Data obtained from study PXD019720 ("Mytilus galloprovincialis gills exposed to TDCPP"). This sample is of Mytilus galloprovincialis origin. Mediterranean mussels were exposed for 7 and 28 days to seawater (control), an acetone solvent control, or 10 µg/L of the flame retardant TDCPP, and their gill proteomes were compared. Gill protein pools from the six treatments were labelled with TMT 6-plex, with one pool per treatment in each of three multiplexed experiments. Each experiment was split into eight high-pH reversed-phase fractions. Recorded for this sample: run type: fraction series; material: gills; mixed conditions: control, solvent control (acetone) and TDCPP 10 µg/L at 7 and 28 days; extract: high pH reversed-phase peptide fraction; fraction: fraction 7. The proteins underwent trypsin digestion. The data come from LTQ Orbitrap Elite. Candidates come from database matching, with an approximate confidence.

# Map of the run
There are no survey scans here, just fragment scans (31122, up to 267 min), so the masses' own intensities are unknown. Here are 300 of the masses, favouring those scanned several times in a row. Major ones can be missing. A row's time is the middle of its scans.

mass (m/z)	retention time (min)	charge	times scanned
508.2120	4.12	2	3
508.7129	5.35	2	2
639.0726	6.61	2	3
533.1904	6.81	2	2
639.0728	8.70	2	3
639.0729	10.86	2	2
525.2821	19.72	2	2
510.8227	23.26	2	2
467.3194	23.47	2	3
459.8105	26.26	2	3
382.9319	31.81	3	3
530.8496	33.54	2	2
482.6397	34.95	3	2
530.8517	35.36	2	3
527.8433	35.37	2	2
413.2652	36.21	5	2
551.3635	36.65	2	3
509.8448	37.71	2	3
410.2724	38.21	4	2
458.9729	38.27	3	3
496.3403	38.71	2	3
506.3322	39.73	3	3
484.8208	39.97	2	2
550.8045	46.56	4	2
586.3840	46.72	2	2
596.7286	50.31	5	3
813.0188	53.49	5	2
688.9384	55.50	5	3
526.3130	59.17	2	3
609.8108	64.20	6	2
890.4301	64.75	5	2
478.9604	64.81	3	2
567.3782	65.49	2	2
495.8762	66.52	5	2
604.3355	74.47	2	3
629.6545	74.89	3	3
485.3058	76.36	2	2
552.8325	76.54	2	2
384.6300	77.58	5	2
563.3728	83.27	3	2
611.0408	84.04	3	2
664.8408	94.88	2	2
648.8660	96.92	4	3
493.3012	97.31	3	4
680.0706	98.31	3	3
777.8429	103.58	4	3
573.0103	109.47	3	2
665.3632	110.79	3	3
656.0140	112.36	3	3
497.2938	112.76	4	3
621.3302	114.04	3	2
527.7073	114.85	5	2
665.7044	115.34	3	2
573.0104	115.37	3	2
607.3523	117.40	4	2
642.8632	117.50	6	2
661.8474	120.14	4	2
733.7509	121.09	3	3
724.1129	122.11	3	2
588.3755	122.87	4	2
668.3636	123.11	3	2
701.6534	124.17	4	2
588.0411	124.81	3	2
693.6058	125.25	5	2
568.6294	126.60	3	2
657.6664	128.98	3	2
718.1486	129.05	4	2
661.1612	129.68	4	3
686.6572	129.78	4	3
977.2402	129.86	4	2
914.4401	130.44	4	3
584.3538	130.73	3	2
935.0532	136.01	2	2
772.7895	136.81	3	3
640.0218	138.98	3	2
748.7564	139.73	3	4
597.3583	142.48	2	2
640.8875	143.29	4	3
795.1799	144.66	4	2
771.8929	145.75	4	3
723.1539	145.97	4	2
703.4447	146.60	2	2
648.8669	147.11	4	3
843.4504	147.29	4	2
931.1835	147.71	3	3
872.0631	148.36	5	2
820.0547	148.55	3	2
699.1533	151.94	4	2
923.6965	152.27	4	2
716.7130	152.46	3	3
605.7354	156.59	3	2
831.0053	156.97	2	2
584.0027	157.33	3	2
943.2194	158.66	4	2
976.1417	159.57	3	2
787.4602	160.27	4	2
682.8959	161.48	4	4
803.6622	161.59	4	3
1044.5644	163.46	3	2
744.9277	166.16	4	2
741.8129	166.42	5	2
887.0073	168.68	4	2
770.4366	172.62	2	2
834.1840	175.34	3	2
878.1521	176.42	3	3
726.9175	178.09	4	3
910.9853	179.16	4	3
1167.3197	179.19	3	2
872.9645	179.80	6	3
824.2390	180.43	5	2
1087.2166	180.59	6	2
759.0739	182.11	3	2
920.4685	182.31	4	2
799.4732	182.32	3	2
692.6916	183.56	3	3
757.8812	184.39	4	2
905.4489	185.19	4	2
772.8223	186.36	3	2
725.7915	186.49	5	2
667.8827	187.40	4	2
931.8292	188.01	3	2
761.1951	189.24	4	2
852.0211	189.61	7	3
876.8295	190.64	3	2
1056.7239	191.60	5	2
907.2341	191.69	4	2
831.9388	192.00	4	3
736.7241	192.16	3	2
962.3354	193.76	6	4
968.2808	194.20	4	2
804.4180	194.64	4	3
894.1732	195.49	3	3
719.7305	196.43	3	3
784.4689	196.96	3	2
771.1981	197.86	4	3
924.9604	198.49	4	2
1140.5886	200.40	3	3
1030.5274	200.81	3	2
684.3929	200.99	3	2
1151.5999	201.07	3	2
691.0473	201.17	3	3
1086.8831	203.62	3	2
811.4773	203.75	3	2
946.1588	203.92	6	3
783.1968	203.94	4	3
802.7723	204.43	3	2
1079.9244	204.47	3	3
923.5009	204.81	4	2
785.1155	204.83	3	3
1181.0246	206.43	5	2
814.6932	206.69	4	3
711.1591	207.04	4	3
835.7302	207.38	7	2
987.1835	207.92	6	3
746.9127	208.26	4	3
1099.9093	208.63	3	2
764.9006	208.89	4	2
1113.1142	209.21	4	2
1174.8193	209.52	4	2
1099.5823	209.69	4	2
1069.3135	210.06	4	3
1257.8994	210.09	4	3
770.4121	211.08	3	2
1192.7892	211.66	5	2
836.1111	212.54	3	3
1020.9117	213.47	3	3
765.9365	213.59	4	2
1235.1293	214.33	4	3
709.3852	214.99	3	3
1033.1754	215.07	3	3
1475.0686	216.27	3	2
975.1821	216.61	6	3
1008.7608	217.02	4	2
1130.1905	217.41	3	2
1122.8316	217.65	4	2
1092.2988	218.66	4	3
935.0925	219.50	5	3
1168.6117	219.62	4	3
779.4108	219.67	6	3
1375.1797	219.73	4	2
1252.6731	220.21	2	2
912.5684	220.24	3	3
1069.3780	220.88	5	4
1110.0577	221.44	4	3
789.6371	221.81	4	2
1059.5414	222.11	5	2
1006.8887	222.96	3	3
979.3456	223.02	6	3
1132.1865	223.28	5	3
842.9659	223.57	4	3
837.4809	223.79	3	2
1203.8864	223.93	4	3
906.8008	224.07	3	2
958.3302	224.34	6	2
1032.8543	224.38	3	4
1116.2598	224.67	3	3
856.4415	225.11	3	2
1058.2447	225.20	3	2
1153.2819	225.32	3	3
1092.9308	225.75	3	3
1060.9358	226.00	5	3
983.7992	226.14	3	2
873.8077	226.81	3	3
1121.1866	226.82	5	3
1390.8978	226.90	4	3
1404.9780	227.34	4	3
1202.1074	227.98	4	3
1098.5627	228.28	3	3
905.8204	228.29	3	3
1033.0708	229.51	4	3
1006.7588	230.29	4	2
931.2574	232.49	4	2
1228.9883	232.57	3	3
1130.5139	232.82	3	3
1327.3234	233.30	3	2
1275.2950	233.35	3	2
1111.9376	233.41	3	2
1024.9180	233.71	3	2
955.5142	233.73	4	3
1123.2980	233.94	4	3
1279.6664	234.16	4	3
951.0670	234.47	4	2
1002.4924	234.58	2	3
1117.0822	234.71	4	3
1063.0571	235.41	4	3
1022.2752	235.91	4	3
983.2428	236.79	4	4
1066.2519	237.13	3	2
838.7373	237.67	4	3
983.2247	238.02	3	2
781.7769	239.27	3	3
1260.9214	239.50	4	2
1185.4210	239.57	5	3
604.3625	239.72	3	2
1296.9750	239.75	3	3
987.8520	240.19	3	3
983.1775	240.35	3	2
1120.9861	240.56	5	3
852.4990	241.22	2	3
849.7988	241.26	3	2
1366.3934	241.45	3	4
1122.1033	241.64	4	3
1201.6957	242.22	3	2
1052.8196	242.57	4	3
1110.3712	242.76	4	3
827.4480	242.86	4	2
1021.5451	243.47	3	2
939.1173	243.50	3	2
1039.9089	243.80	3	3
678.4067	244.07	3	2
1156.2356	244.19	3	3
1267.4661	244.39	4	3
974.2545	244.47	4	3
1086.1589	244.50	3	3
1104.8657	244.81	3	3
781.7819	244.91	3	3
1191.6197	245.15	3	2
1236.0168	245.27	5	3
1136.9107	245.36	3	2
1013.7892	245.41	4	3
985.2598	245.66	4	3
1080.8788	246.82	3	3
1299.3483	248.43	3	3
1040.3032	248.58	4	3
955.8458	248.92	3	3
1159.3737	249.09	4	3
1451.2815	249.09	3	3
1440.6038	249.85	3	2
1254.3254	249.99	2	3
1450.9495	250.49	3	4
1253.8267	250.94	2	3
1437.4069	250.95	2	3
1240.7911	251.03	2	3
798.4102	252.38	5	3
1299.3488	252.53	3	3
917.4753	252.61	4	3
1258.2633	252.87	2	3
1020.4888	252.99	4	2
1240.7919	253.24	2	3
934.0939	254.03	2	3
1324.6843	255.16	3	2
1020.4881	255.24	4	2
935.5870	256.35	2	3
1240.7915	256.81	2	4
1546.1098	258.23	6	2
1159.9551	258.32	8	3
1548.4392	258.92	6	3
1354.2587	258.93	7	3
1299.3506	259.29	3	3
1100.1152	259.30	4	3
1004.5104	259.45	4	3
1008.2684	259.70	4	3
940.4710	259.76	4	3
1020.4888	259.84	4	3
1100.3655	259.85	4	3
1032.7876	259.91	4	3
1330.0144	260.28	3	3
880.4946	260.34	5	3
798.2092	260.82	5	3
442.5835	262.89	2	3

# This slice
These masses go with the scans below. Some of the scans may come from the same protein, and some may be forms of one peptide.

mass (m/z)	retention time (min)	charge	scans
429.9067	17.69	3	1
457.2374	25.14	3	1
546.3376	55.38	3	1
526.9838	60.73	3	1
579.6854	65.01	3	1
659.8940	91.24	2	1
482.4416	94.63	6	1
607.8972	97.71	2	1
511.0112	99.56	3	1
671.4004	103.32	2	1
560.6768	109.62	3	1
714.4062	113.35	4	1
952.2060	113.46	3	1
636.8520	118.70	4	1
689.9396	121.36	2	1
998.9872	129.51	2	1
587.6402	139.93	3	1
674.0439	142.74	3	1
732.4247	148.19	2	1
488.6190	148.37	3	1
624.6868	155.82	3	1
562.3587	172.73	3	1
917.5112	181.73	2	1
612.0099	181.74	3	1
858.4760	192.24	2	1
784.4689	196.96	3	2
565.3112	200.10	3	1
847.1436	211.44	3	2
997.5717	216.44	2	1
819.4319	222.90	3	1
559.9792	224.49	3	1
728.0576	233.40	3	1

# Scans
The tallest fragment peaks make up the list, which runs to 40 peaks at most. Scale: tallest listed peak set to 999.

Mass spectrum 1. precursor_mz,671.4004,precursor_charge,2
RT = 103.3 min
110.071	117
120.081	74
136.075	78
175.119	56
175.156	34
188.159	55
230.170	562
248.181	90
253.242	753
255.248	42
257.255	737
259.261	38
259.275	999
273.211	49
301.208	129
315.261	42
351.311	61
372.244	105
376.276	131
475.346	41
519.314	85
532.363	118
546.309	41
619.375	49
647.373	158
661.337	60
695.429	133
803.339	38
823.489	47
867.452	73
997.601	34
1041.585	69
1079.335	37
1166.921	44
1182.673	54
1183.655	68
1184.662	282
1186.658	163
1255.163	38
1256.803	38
Peaks accounted for: F immonium 120.081 | Y immonium 136.075 | tag ion 230.170 | a1 273.211 | b1 301.208 | b2 372.244 | y1 376.276 | y2 475.346 | b3 519.314 | y3 532.363 | a4 619.375 | b4 647.373 | y4 695.429 | y5 823.489 | b6 867.452 | y7 1041.585
Ranking:
- (+229.16)-AAFQYGVK(+229.16) (prob. 0.99)

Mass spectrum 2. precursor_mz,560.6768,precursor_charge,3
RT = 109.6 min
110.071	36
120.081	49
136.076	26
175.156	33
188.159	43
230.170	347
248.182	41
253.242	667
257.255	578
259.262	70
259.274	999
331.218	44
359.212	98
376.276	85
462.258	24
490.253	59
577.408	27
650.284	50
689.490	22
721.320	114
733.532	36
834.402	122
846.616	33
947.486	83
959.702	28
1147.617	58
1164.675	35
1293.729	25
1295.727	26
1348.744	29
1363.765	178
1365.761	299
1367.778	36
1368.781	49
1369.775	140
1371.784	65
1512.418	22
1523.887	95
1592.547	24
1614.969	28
Peaks accounted for: tag ion 230.170 | a1 331.218 | b1 359.212 | y1 376.276 | a2 462.258 | b2 490.253 | b3 650.284 | b4 721.320 | y2 733.532 | b5 834.402 | y3 846.616 | b6 947.486 | y4 959.702
Ranking:
- (+229.16)-EMC(+57.02)ALLK(+229.16)K(+229.16) (prob. 0.99)

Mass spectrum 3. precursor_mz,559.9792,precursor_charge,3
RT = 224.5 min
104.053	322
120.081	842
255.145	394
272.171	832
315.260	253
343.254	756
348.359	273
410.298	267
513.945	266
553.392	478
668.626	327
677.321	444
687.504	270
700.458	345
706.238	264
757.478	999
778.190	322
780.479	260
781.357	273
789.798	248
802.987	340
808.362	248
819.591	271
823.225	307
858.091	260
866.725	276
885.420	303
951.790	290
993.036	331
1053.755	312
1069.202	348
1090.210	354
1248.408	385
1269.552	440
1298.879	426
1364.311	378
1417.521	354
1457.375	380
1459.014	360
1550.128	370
Peaks accounted for: M immonium 104.053 | F immonium 120.081 | y2-NH3 255.145 | y2 272.171 | a1 315.260 | b1 343.254 | b3 553.392 | y5 677.321 | b4 700.458 | b5 757.478 | y6 808.362
Ranking:
- (+229.16)-LPLFGLMFEEPR (prob. 0.99)

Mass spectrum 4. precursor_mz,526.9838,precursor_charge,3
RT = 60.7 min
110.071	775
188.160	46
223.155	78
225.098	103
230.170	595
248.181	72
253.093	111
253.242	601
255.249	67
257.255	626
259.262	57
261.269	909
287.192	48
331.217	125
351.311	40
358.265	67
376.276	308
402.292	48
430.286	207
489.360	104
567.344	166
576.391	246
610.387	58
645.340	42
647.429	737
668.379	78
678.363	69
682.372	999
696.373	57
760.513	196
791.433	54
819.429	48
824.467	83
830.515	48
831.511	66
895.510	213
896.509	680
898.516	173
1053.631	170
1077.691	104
Peaks accounted for: H immonium 110.071 | HD-CO internal 225.098 | tag ion 230.170 | HD internal 253.093 | b1 331.217 | y1-H2O 358.265 | y1 376.276 | a2 402.292 | b2 430.286 | y2 489.360 | b3 567.344 | y3 576.391 | y4 647.429 | b4 682.372 | y5 760.513 | a5 791.433 | b5 819.429
Ranking:
- (+229.16)-TVHDHIASLK(+229.16) (prob. 0.99)

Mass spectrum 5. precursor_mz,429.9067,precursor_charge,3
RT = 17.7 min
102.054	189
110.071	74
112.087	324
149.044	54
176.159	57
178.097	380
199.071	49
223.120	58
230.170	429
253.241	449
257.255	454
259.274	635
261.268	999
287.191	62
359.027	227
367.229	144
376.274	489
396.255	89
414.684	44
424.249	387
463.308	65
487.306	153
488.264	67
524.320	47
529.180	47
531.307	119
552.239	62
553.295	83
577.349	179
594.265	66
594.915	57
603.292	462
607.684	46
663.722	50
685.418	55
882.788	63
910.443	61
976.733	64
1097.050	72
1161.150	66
Peaks accounted for: E immonium 102.054 | H immonium 110.071 | tag ion 230.170 | b1 287.191 | y1 376.274 | a2 396.255 | b2 424.249 | y2 463.308 | b3 553.295 | y4 577.349
Ranking:
- (+229.16)-GHESAGGSK(+229.16) (prob. 0.99)

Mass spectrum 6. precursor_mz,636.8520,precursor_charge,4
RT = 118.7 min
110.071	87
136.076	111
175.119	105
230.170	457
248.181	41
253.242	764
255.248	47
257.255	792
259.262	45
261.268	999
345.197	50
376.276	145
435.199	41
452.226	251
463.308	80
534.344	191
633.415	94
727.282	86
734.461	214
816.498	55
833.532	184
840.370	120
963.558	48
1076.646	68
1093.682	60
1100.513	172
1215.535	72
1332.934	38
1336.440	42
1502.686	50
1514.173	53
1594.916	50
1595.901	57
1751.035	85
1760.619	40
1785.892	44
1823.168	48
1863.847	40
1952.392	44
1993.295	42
Peaks accounted for: Y immonium 136.076 | y1 175.119 | tag ion 230.170 | b1 345.197 | y3-NH3 435.199 | y3 452.226 | y5 727.282 | b3 816.498 | y6 840.370 | y8 1100.513 | y9 1215.535
Ranking:
- (+229.16)-DK(+229.16)NVGK(+229.16)DFLLC(+57.02)DYNR (prob. 0.99)

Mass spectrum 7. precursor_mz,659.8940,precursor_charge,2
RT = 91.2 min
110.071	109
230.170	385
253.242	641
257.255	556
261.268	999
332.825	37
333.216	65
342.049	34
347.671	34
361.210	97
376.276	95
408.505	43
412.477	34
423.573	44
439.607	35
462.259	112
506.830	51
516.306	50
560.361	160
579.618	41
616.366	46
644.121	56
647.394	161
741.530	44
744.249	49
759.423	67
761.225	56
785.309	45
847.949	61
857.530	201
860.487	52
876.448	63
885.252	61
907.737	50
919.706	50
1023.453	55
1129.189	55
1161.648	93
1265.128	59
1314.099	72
Peaks accounted for: tag ion 230.170 | a1 333.216 | b1 361.210 | y1 376.276 | b2 462.259 | y3 560.361 | y4 647.394 | b5 759.423 | y6 857.530
Ranking:
- (+229.16)-MTPISPSK(+229.16) (prob. 0.98)

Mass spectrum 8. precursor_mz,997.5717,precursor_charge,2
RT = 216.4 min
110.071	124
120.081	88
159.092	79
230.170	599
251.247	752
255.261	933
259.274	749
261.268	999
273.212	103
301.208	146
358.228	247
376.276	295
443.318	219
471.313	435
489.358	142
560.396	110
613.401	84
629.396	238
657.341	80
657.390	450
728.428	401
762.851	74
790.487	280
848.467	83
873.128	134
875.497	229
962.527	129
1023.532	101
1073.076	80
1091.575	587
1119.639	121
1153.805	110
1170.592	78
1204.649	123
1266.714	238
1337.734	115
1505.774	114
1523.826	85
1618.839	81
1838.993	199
Peaks accounted for: F immonium 120.081 | W immonium 159.092 | tag ion 230.170 | a1 273.212 | b1 301.208 | b2 358.228 | y1 376.276 | a3 443.318 | b3 471.313 | y2 489.358 | y3 560.396 | a4 629.396 | b4 657.390 | b5 728.428 | y5 790.487 | b6 875.497 | b7 962.527 | b8 1091.575 | y8 1119.639 | b9 1204.649 | y9 1266.714 | y10 1337.734 | b12 1505.774 | y11 1523.826 | b13 1618.839
Ranking:
- (+229.16)-AGLWAFSEITEAIK(+229.16) (prob. 0.99)

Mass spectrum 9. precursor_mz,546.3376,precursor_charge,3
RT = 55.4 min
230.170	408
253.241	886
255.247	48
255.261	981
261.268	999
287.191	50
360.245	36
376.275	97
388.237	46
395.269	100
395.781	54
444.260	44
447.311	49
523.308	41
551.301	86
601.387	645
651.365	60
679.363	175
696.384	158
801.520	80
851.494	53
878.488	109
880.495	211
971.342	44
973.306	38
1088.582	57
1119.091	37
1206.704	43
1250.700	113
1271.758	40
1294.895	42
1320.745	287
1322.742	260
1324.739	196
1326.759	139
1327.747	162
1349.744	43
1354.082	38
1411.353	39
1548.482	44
Peaks accounted for: tag ion 230.170 | b1 287.191 | a2 360.245 | y1 376.275 | b2 388.237 | y2 447.311 | a3 523.308 | b3 551.301 | y4 601.387 | a4 651.365 | b4 679.363
Ranking:
- (+229.16)-GTYQK(+229.16)PGAK(+229.16) (prob. 0.99)

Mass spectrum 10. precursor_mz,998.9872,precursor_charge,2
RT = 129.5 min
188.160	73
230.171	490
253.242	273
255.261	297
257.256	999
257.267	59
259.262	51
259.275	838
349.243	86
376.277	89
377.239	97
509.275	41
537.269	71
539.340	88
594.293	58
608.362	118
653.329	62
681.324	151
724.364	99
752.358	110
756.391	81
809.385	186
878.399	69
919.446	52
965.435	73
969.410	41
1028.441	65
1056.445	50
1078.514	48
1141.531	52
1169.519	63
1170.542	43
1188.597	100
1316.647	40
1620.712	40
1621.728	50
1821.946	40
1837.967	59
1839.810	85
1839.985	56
Peaks accounted for: tag ion 230.171 | a1 349.243 | y1 376.277 | b1 377.239 | a2 509.275 | b2 537.269 | a4 724.364 | b4 752.358 | b5 809.385 | b6 969.410 | y7 1188.597 | y11 1620.712 | b11 1621.728
Ranking:
- (+229.16)-FC(+57.02)SQGC(+57.02)YNDFLK(+229.16) (prob. 0.99)

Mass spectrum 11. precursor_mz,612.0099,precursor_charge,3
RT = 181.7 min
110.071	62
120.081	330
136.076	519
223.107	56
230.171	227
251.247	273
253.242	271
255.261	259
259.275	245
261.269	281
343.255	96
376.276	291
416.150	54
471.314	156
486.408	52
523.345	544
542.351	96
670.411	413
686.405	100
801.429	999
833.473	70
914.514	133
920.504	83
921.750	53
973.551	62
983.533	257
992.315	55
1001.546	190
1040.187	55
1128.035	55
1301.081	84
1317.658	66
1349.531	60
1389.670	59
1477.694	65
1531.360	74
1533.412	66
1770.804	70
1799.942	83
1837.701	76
Peaks accounted for: F immonium 120.081 | Y immonium 136.076 | tag ion 230.171 | b1 343.255 | y1 376.276 | b2 471.314 | y2 523.345 | b3 542.351 | y3 670.411 | b5 686.405 | b6 801.429 | y4 833.473 | b7 914.514 | y5 920.504 | a8 973.551 | b8-H2O 983.533 | b8 1001.546
Ranking:
- (+229.16)-LQASGDLSYFFK(+229.16) (prob. 0.99)

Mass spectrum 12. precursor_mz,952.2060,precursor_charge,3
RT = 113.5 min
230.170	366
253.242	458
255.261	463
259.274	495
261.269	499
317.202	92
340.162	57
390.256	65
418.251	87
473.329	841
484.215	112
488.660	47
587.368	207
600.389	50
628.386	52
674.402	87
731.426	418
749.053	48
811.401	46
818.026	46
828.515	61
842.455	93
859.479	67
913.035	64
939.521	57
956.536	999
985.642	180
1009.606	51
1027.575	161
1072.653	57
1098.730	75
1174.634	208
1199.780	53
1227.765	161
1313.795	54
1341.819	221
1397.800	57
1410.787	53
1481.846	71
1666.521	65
Peaks accounted for: tag ion 230.170 | b1 317.202 | PNQ internal 340.162 | a2 390.256 | b2 418.251 | y2 473.329 | PQGSN internal 484.215 | y3 587.368 | a4 600.389 | b4 628.386 | y4 674.402 | y5 731.426 | y6-NH3 842.455 | y6 859.479 | y7-NH3 939.521 | y7 956.536 | b5 985.642 | y8 1027.575 | b6 1098.730 | y9 1174.634 | a7 1199.780 | b7 1227.765 | b8 1341.819
Ranking:
- (+229.16)-STPIK(+229.16)IENPNQFAPQGSNPK(+229.16) (prob. 0.99)

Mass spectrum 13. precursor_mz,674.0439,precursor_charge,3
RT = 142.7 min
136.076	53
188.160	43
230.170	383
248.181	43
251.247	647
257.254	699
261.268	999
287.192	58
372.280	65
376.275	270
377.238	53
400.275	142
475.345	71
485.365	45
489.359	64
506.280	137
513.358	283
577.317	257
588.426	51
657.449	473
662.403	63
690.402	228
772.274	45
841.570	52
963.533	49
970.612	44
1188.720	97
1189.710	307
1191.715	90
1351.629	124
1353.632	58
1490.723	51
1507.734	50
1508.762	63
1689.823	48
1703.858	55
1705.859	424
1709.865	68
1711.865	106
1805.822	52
Peaks accounted for: tag ion 230.170 | b1 287.192 | a2 372.280 | y1 376.275 | b2 400.275 | y2 475.345 | a3 485.365 | b3 513.358 | y3 588.426 | y6 963.533 | y10-NH3 1490.723
Ranking:
- (+229.16)-GLIPC(+57.02)MRDEMLVK(+229.16) (prob. 0.99)

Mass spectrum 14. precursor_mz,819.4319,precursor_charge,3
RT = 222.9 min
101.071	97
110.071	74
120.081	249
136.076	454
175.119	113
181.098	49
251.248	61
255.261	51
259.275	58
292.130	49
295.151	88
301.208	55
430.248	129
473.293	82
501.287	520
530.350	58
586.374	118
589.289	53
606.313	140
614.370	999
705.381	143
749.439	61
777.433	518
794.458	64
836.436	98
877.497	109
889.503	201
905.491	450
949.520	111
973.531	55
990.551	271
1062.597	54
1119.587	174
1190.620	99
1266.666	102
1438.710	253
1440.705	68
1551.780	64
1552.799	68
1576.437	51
Peaks accounted for: Q immonium 101.071 | H immonium 110.071 | F immonium 120.081 | Y immonium 136.076 | y1 175.119 | YQ internal 292.130 | y2-NH3 295.151 | b1 301.208 | b2 430.248 | a3 473.293 | b3 501.287 | a4 586.374 | y4-NH3 589.289 | y4 606.313 | b4 614.370 | y5 705.381 | a5 749.439 | b5 777.433 | a6 877.497 | y7 889.503 | b6 905.491 | y8-NH3 973.531 | y8 990.551 | y9 1119.587 | b9 1190.620 | y10 1266.666 | y12 1438.710 | y13 1551.780
Ranking:
- (+229.16)-AEALYQLGDFETALVFFHR (prob. 0.99)

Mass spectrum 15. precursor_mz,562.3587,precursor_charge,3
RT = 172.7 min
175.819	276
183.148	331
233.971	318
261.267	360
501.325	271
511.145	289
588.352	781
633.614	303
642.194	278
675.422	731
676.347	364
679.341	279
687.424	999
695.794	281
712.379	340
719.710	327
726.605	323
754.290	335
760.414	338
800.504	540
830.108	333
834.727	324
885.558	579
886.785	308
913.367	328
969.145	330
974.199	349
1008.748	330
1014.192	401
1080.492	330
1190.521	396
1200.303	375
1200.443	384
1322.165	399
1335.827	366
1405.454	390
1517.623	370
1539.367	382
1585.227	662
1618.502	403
Peaks accounted for: b3 501.325 | b4 588.352 | y4 675.422 | b5 687.424 | b6 800.504 | y6 885.558
Ranking:
- (+229.16)-GLTSVIPIADIK(+229.16) (prob. 0.90)

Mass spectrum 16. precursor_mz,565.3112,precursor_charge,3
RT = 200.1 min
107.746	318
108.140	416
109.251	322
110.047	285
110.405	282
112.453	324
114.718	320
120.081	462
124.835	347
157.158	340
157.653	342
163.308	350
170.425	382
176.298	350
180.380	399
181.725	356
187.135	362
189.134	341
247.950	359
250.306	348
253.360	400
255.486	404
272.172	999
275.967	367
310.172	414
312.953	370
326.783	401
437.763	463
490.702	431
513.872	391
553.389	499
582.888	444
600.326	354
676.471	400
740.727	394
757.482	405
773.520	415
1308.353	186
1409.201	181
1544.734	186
Compared with scan 3, the neutral mass is about 16.00 Da heavier. Shared peaks include scan 3's b3, b5 and y2.
Peaks accounted for: F immonium 120.081 | y2 272.172 | b3 553.389 | b5 757.482
Ranking:
- (+229.16)-LPLFGLM(+15.99)FEEPR (prob. 0.90)

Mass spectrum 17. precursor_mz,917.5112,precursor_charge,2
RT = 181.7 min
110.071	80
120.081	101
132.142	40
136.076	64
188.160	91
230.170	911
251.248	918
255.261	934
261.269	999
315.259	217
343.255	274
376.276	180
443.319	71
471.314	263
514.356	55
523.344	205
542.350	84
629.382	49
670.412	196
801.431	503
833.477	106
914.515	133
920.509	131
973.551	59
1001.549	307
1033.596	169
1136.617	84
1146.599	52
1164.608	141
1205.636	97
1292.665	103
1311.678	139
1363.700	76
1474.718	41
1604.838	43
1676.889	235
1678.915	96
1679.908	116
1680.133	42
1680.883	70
The same neutral mass as scan 11, in a different charge state and at about the same time. Recurring here: that scan's b6, b7, b8, y1, y2, y3, y4 and y5.
Peaks accounted for: F immonium 120.081 | Y immonium 136.076 | tag ion 230.170 | a1 315.259 | b1 343.255 | y1 376.276 | a2 443.319 | b2 471.314 | a3 514.356 | y2 523.344 | b3 542.350 | b4 629.382 | y3 670.412 | b6 801.431 | y4 833.477 | b7 914.515 | y5 920.509 | a8 973.551 | b8 1001.549 | y6 1033.596 | a9 1136.617 | b9-H2O 1146.599 | b9 1164.608 | y8 1205.636 | y9 1292.665 | b10 1311.678 | y10 1363.700
Ranking:
- (+229.16)-LQASGDLSYFFK(+229.16) (prob. 0.99)

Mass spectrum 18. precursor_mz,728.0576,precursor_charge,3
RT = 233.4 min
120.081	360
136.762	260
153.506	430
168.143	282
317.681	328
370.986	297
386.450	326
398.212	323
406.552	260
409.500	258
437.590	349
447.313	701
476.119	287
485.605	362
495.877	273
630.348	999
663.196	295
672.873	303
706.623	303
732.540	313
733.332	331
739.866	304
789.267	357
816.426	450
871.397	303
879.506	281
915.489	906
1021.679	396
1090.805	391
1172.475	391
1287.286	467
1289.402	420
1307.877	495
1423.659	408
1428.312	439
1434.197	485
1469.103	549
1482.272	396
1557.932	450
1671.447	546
Peaks accounted for: F immonium 120.081 | y2 447.313 | b3 630.348 | b4 816.426 | b5 915.489
Ranking:
- (+229.16)-WVDWVFENLSTEAK(+229.16) (prob. 0.65)

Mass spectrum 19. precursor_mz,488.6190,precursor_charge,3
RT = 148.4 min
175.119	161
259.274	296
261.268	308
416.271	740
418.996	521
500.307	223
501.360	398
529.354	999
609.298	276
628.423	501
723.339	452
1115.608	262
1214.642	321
Peaks accounted for: y1 175.119 | b2 416.271 | a3 501.360 | b3 529.354 | y5 609.298 | b4 628.423 | y6 723.339
Ranking:
- (+229.16)-VSLVLNSEAFR (prob. 0.99)

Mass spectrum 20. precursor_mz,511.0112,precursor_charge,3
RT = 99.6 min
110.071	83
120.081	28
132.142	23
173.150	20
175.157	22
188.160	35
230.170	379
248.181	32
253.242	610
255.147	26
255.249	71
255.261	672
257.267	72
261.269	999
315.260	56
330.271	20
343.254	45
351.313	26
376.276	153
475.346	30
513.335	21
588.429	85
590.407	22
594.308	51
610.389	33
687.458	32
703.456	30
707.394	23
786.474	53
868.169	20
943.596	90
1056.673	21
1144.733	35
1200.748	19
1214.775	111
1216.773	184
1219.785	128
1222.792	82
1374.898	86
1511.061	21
Peaks accounted for: tag ion 230.170 | a1 315.260 | b1 343.254 | y1 376.276 | y2 475.346 | y3 588.429 | y4 703.456 | b4 943.596 | b5 1056.673
Ranking:
- (+229.16)-LK(+229.16)QDIVK(+229.16) (prob. 0.55)
- (+229.16)-QLK(+229.16)DLVK(+229.16) (prob. 0.30)

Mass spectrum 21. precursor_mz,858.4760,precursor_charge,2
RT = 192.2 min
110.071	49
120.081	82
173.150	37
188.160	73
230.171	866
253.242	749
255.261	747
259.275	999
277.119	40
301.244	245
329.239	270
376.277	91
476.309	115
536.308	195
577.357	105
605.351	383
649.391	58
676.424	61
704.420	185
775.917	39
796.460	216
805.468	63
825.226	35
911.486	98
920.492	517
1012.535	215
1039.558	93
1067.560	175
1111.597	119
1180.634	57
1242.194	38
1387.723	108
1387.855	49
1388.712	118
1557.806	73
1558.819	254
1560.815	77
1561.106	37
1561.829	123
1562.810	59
Peaks accounted for: F immonium 120.081 | tag ion 230.171 | FE internal 277.119 | a1 301.244 | b1 329.239 | y1 376.277 | b2 476.309 | y2 536.308 | a3 577.357 | b3 605.351 | y3 649.391 | a4 676.424 | b4 704.420 | y4 796.460 | b5 805.468 | y5 911.486 | b6 920.492 | y6 1012.535 | b7 1067.560 | y7 1111.597 | y9 1387.723
Ranking:
- (+229.16)-VFEVTDFLC(+57.02)K(+229.16) (prob. 0.99)

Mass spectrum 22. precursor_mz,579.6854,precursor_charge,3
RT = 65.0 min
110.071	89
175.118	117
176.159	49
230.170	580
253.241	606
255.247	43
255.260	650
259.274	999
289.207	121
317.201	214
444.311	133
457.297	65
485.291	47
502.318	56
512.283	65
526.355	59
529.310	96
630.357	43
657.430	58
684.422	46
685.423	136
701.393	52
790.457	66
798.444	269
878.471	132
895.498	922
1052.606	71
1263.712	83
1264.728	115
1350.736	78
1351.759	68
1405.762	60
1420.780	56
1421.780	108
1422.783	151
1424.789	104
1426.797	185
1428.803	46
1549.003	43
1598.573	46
Peaks accounted for: y1 175.118 | tag ion 230.170 | a1 289.207 | b1 317.201 | a3 457.297 | b3 485.291 | y5-NH3 512.283 | PAK(+229.16) internal 526.355 | y5 529.310 | y6 630.357 | y7 701.393 | y8 798.444 | y9-NH3 878.471 | y9 895.498
Ranking:
- (+229.16)-SPAK(+229.16)PPATPIGSR (prob. 0.99)

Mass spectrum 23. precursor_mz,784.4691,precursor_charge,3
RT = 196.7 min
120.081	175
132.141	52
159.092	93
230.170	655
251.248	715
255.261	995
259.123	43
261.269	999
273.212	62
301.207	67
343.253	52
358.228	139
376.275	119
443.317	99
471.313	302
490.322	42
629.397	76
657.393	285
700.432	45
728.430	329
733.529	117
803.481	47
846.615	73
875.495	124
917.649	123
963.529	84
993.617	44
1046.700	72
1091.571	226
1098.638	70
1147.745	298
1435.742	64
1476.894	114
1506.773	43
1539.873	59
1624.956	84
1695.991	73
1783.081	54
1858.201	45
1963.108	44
Compared with scan 8, this peptide measures about 357.26 Da heavier. Shared peaks include that scan's b1, b2, b3, b4, b5, b6, b8 and y1. Moved by the same mass: that scan's y2 to 846.615 (y3 here), y3 to 917.649 (y4 here), y5 to 1147.745 (y6 here), y8 to 1476.894 (y9 here).
Peaks accounted for: F immonium 120.081 | W immonium 159.092 | tag ion 230.170 | a1 273.212 | b1 301.207 | b2 358.228 | y1 376.275 | a3 443.317 | b3 471.313 | a4 629.397 | b4 657.393 | a5 700.432 | b5 728.430 | y2 733.529 | y10-H2O^2+ 803.481 | y3 846.615 | b6 875.495 | y4 917.649 | y5 1046.700 | b8 1091.571 | y6 1147.745 | y9 1476.894
Ranking:
- (+229.16)-AGLWAFSEITEAIK(+229.16)K(+229.16) (prob. 0.99)

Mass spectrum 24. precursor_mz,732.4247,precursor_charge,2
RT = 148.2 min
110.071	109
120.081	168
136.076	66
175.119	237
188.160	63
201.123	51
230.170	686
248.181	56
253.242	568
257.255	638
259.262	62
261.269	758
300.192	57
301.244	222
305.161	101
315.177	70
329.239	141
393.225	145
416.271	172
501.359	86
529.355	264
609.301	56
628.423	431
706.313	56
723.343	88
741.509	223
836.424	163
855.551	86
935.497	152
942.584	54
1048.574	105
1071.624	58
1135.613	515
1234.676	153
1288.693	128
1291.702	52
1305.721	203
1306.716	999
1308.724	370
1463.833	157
The same neutral mass as scan 19, at another charge and at about the same time. The peaks in common include scan 19's b2, b3, b4, y1, y5 and y6.
Peaks accounted for: F immonium 120.081 | y1 175.119 | SL internal 201.123 | tag ion 230.170 | SLV internal 300.192 | a1 301.244 | y2-NH3 305.161 | b1 329.239 | y3 393.225 | b2 416.271 | a3 501.359 | b3 529.355 | y5 609.301 | b4 628.423 | y6-NH3 706.313 | y6 723.343 | b5 741.509 | y7 836.424 | b6 855.551 | y8 935.497 | b7 942.584 | y9 1048.574 | b8 1071.624 | y10 1135.613
Ranking:
- (+229.16)-VSLVLNSEAFR (prob. 0.99)

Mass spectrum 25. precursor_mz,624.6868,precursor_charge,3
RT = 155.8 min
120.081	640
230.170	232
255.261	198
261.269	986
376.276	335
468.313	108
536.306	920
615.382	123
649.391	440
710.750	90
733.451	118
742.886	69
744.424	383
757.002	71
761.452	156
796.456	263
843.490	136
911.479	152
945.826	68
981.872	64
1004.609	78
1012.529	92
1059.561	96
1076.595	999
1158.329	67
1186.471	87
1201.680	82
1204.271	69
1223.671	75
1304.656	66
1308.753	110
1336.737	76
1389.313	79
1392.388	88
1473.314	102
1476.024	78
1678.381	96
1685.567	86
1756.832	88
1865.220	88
Relative to scan 21, the neutral mass is about 156.10 Da heavier. The peaks in common include that scan's y1, y2, y3, y4, y5 and y6. Moved by the same mass: scan 21's b3 to 761.452 (b4 here), b6 to 1076.595 (b7 here), b7 to 1223.671 (b8 here).
Peaks accounted for: F immonium 120.081 | tag ion 230.170 | y1 376.276 | b2-NH3 468.313 | y2 536.306 | b3-NH3 615.382 | y3 649.391 | a4 733.451 | b4-NH3 744.424 | b4 761.452 | y4 796.456 | b5-NH3 843.490 | y5 911.479 | y6 1012.529 | b7-NH3 1059.561 | b7 1076.595 | b8 1223.671 | a9 1308.753 | b9 1336.737
Ranking:
- (+229.16)-RVFEVTDFLC(+57.02)K(+229.16) (prob. 0.99)

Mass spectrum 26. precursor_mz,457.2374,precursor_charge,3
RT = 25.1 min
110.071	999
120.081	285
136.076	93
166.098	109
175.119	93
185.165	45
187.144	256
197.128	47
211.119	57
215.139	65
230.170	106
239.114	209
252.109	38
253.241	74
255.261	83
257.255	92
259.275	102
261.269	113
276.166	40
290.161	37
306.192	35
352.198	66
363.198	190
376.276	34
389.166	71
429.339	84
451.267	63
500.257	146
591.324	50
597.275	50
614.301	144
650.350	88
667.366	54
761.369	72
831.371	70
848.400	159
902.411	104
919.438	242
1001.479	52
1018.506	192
Peaks accounted for: H immonium 110.071 | F immonium 120.081 | y1 175.119 | TI-CO internal 187.144 | TI-H2O internal 197.128 | a2 211.119 | TI internal 215.139 | b2 239.114 | NH internal 252.109 | y2 276.166 | b3 352.198 | y3 363.198 | b4 451.267 | y4 500.257 | b6-H2O 591.324 | y5-NH3 597.275 | y5 614.301 | y6 761.369 | y7-NH3 831.371 | y7 848.400 | y8-NH3 902.411 | y8 919.438 | y9-NH3 1001.479 | y9 1018.506
Ranking:
- HTIVASFNHSTR (prob. 0.99)

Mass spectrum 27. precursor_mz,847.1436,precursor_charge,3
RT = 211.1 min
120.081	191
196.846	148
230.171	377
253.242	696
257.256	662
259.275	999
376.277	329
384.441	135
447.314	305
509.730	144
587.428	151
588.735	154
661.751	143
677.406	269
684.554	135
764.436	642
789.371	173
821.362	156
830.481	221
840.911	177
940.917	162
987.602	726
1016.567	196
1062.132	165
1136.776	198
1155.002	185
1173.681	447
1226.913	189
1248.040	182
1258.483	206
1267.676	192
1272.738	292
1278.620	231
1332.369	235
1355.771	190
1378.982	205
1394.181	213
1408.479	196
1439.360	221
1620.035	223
Peaks accounted for: F immonium 120.081 | tag ion 230.171 | y1 376.277 | y2 447.314 | b1 587.428 | y4 677.406 | y5 764.436 | b4 987.602 | b5 1173.681 | y9 1267.676
Ranking:
- (+229.16)-K(+229.16)WVDWVFENLSTEAK(+229.16) (prob. 0.99)

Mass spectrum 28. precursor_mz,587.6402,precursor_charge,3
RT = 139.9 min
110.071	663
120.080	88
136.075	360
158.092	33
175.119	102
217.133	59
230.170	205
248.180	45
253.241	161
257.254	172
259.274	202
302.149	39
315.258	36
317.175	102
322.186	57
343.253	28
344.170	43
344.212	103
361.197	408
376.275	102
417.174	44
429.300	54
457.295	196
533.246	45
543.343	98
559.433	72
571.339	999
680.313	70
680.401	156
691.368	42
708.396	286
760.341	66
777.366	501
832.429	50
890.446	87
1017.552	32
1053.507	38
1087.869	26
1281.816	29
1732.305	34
Peaks accounted for: H immonium 110.071 | F immonium 120.080 | Y immonium 136.075 | y1-NH3 158.092 | y1 175.119 | tag ion 230.170 | PFG internal 302.149 | y2-NH3 344.170 | b1 344.212 | y2 361.197 | PFGD internal 417.174 | a2 429.300 | b2 457.295 | y4 533.246 | a3 543.343 | b3 571.339 | y5 680.313 | a4 680.401 | b4-NH3 691.368 | b4 708.396 | y6-NH3 760.341 | y6 777.366 | y7 890.446 | y8 1053.507
Ranking:
- (+229.16)-NINHYIPFGDWR (prob. 0.99)

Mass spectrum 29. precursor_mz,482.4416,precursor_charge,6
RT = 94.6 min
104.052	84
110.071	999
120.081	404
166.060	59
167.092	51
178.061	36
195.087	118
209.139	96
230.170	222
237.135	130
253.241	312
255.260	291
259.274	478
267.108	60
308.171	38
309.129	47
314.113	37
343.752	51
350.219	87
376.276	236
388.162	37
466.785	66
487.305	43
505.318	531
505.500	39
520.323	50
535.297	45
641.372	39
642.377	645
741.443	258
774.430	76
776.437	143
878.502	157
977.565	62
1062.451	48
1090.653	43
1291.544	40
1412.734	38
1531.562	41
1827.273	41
Peaks accounted for: M immonium 104.052 | H immonium 110.071 | F immonium 120.081 | GH-CO internal 167.092 | GH internal 195.087 | VH-CO internal 209.139 | tag ion 230.170 | VH internal 237.135 | HE internal 267.108 | GHL internal 308.171 | NGH internal 309.129 | b2^2+ 343.752 | LVH internal 350.219 | y1 376.276 | b4^2+ 466.785 | y2-H2O 487.305 | y2 505.318 | y3 642.377 | y4 741.443 | y5 878.502 | y6 977.565 | y7 1090.653
Ranking:
- (+229.16)-K(+229.16)VMDANNFNGHLLVHVHEK(+229.16) (prob. 0.99)

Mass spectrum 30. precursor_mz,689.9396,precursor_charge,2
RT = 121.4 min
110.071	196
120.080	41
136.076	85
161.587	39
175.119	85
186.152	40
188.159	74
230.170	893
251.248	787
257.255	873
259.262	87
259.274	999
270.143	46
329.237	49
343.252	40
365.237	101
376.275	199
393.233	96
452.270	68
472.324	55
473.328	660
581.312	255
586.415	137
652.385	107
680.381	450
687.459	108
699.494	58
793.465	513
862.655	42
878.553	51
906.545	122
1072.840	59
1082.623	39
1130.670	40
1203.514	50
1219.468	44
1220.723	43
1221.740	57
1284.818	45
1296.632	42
Peaks accounted for: Y immonium 136.076 | tag ion 230.170 | a1 365.237 | y1 376.275 | b1 393.233 | a2 452.270 | y2 473.328 | b3 581.312 | y3 586.415 | a4 652.385 | b4 680.381 | y4 699.494 | b5 793.465 | a6 878.553 | b6 906.545
Ranking:
- (+229.16)-YSTVIIPK(+229.16) (prob. 0.99)

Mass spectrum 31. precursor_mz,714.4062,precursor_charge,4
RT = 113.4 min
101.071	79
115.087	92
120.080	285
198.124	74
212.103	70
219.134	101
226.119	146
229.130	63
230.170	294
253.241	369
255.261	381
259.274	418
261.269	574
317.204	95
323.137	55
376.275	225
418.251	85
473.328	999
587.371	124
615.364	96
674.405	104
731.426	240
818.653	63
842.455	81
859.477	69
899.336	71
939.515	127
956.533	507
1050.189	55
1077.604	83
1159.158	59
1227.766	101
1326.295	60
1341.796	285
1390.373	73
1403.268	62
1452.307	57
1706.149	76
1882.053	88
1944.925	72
Same neutral mass as scan 12, at another charge and at about the same time. Recurring here: that scan's b7, b8, y2, y3, y4, y5, y6 and y7.
Peaks accounted for: Q immonium 101.071 | F immonium 120.080 | PQ-CO internal 198.124 | NP internal 212.103 | PQ internal 226.119 | tag ion 230.170 | b1 317.204 | y1 376.275 | b2 418.251 | y2 473.328 | y3 587.371 | y4 674.405 | y5 731.426 | y6-NH3 842.455 | y6 859.477 | y7-NH3 939.515 | y7 956.533 | b7 1227.766 | b8 1341.796 | b13-NH3 1882.053
Ranking:
- (+229.16)-STPIK(+229.16)IENPNQFAPQGSNPK(+229.16) (prob. 0.99)

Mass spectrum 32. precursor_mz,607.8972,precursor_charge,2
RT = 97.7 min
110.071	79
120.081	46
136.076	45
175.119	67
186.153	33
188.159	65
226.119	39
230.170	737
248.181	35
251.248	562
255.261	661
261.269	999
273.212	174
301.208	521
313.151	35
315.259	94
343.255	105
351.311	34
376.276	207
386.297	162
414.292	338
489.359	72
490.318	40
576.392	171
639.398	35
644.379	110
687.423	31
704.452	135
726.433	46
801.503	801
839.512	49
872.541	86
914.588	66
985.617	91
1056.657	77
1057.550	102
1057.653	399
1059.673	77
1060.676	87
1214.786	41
Peaks accounted for: tag ion 230.170 | a1 273.212 | b1 301.208 | PQS internal 313.151 | y1 376.276 | a2 386.297 | b2 414.292 | y2 489.359 | y3 576.392 | b4 639.398 | y4-NH3 687.423 | y4 704.452 | b5 726.433 | y5 801.503 | b6 839.512 | y6 914.588 | precursor 1214.786
Ranking:
- (+229.16)-ALPQSLK(+229.16) (prob. 0.95)

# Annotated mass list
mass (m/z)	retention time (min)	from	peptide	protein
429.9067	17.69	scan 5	(+229.16)-GHESAGGSK(+229.16)	Outer dynein arm-docking complex subunit 4 (A0A8B6DRX3)
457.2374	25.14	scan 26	HTIVASFNHSTR	EF-hand domain-containing protein (A0A8B6GHU1)
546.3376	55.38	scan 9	(+229.16)-GTYQK(+229.16)PGAK(+229.16)	Outer dynein arm-docking complex subunit 4 (A0A8B6DRX3)
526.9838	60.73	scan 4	(+229.16)-TVHDHIASLK(+229.16)	Poly [ADP-ribose] polymerase (A0A8B6CNC1)
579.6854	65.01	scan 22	(+229.16)-SPAK(+229.16)PPATPIGSR	Outer dynein arm-docking complex subunit 4 (A0A8B6DRX3)
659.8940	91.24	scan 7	(+229.16)-MTPISPSK(+229.16)	Outer dynein arm-docking complex subunit 4 (A0A8B6DRX3)
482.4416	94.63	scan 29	(+229.16)-K(+229.16)VMDANNFNGHLLVHVHEK(+229.16)	EF-hand domain-containing protein (A0A8B6GHU1)
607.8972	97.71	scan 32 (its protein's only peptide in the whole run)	(+229.16)-ALPQSLK(+229.16)	Intersectin (A0A8B6BL00) (rests on one peptide)
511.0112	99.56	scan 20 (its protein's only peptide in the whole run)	(+229.16)-LK(+229.16)QDIVK(+229.16) (uncertain)	Uncharacterized protein (A0A8B6C4G9), if the peptide is right (rests on one peptide)
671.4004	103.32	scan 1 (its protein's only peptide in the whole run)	(+229.16)-AAFQYGVK(+229.16)	IK cytokine (A0A8B6FD00) (rests on one peptide)
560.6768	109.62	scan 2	(+229.16)-EMC(+57.02)ALLK(+229.16)K(+229.16)	EF-hand domain-containing protein (A0A8B6GHU1)
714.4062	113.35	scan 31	(+229.16)-STPIK(+229.16)IENPNQFAPQGSNPK(+229.16)	Adducin (A0A8B6HF54)
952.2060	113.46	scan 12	(+229.16)-STPIK(+229.16)IENPNQFAPQGSNPK(+229.16)	Adducin (A0A8B6HF54)
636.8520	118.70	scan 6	(+229.16)-DK(+229.16)NVGK(+229.16)DFLLC(+57.02)DYNR	F-actin-capping protein subunit beta (A0A8B6EAL5)
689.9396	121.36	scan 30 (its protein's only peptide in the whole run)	(+229.16)-YSTVIIPK(+229.16)	Mitochondrial pyruvate carrier (A0A8B6C3D2) (rests on one peptide)
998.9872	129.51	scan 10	(+229.16)-FC(+57.02)SQGC(+57.02)YNDFLK(+229.16)	TRASH domain-containing protein (A0A8B6G418)
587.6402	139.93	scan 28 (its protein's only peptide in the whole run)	(+229.16)-NINHYIPFGDWR	C-type lectin domain-containing protein (A0A8B6CQM8) (rests on one peptide)
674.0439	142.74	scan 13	(+229.16)-GLIPC(+57.02)MRDEMLVK(+229.16)	EF-hand domain-containing protein (A0A8B6GHU1)
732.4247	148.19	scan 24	(+229.16)-VSLVLNSEAFR	Adducin (A0A8B6HF54)
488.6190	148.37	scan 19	(+229.16)-VSLVLNSEAFR	Adducin (A0A8B6HF54)
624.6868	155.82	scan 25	(+229.16)-RVFEVTDFLC(+57.02)K(+229.16)	EF-hand domain-containing protein (A0A8B6GHU1)
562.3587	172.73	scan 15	(+229.16)-GLTSVIPIADIK(+229.16)	Adducin (A0A8B6HF54)
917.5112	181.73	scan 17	(+229.16)-LQASGDLSYFFK(+229.16)	Outer dynein arm-docking complex subunit 4 (A0A8B6DRX3)
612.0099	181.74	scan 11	(+229.16)-LQASGDLSYFFK(+229.16)	Outer dynein arm-docking complex subunit 4 (A0A8B6DRX3)
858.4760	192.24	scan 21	(+229.16)-VFEVTDFLC(+57.02)K(+229.16)	EF-hand domain-containing protein (A0A8B6GHU1)
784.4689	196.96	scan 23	(+229.16)-AGLWAFSEITEAIK(+229.16)K(+229.16)	EF-hand domain-containing protein (A0A8B6GHU1)
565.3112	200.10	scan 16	(+229.16)-LPLFGLM(+15.99)FEEPR	EF-hand domain-containing protein (A0A8B6GHU1)
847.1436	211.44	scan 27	(+229.16)-K(+229.16)WVDWVFENLSTEAK(+229.16)	EF-hand domain-containing protein (A0A8B6GHU1)
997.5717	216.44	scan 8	(+229.16)-AGLWAFSEITEAIK(+229.16)	EF-hand domain-containing protein (A0A8B6GHU1)
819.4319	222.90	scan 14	(+229.16)-AEALYQLGDFETALVFFHR	Outer dynein arm-docking complex subunit 4 (A0A8B6DRX3)
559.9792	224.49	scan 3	(+229.16)-LPLFGLMFEEPR	EF-hand domain-containing protein (A0A8B6GHU1)
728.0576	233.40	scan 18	(+229.16)-WVDWVFENLSTEAK(+229.16) (uncertain)	EF-hand domain-containing protein (A0A8B6GHU1), if the peptide is right

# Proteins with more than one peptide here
- Scans 2, 3, 8, 13, 16, 21, 23, 25, 26, 27 and 29: 10 peptides of EF-hand domain-containing protein (MGAL_10B074860, A0A8B6GHU1). These scans cover residues 73-84, 101-115, 158-179, 197-219, 236-254 and 545-557 of its 558 residues. Scan 18 may belong here too.
- Scans 5, 7, 9, 11, 14, 17 and 22: 6 peptides of Outer dynein arm-docking complex subunit 4 (MGAL_10B020476, A0A8B6DRX3). These scans cover residues 94-112, 146-157, 187-195, 580-592, 609-616 and 639-647 of its 674 residues.
- Scans 12, 15, 19, 24 and 31: 3 peptides of Adducin (MGAL_10B092214, A0A8B6HF54). These scans cover residues 50-60, 106-117 and 477-496 of its 956 residues.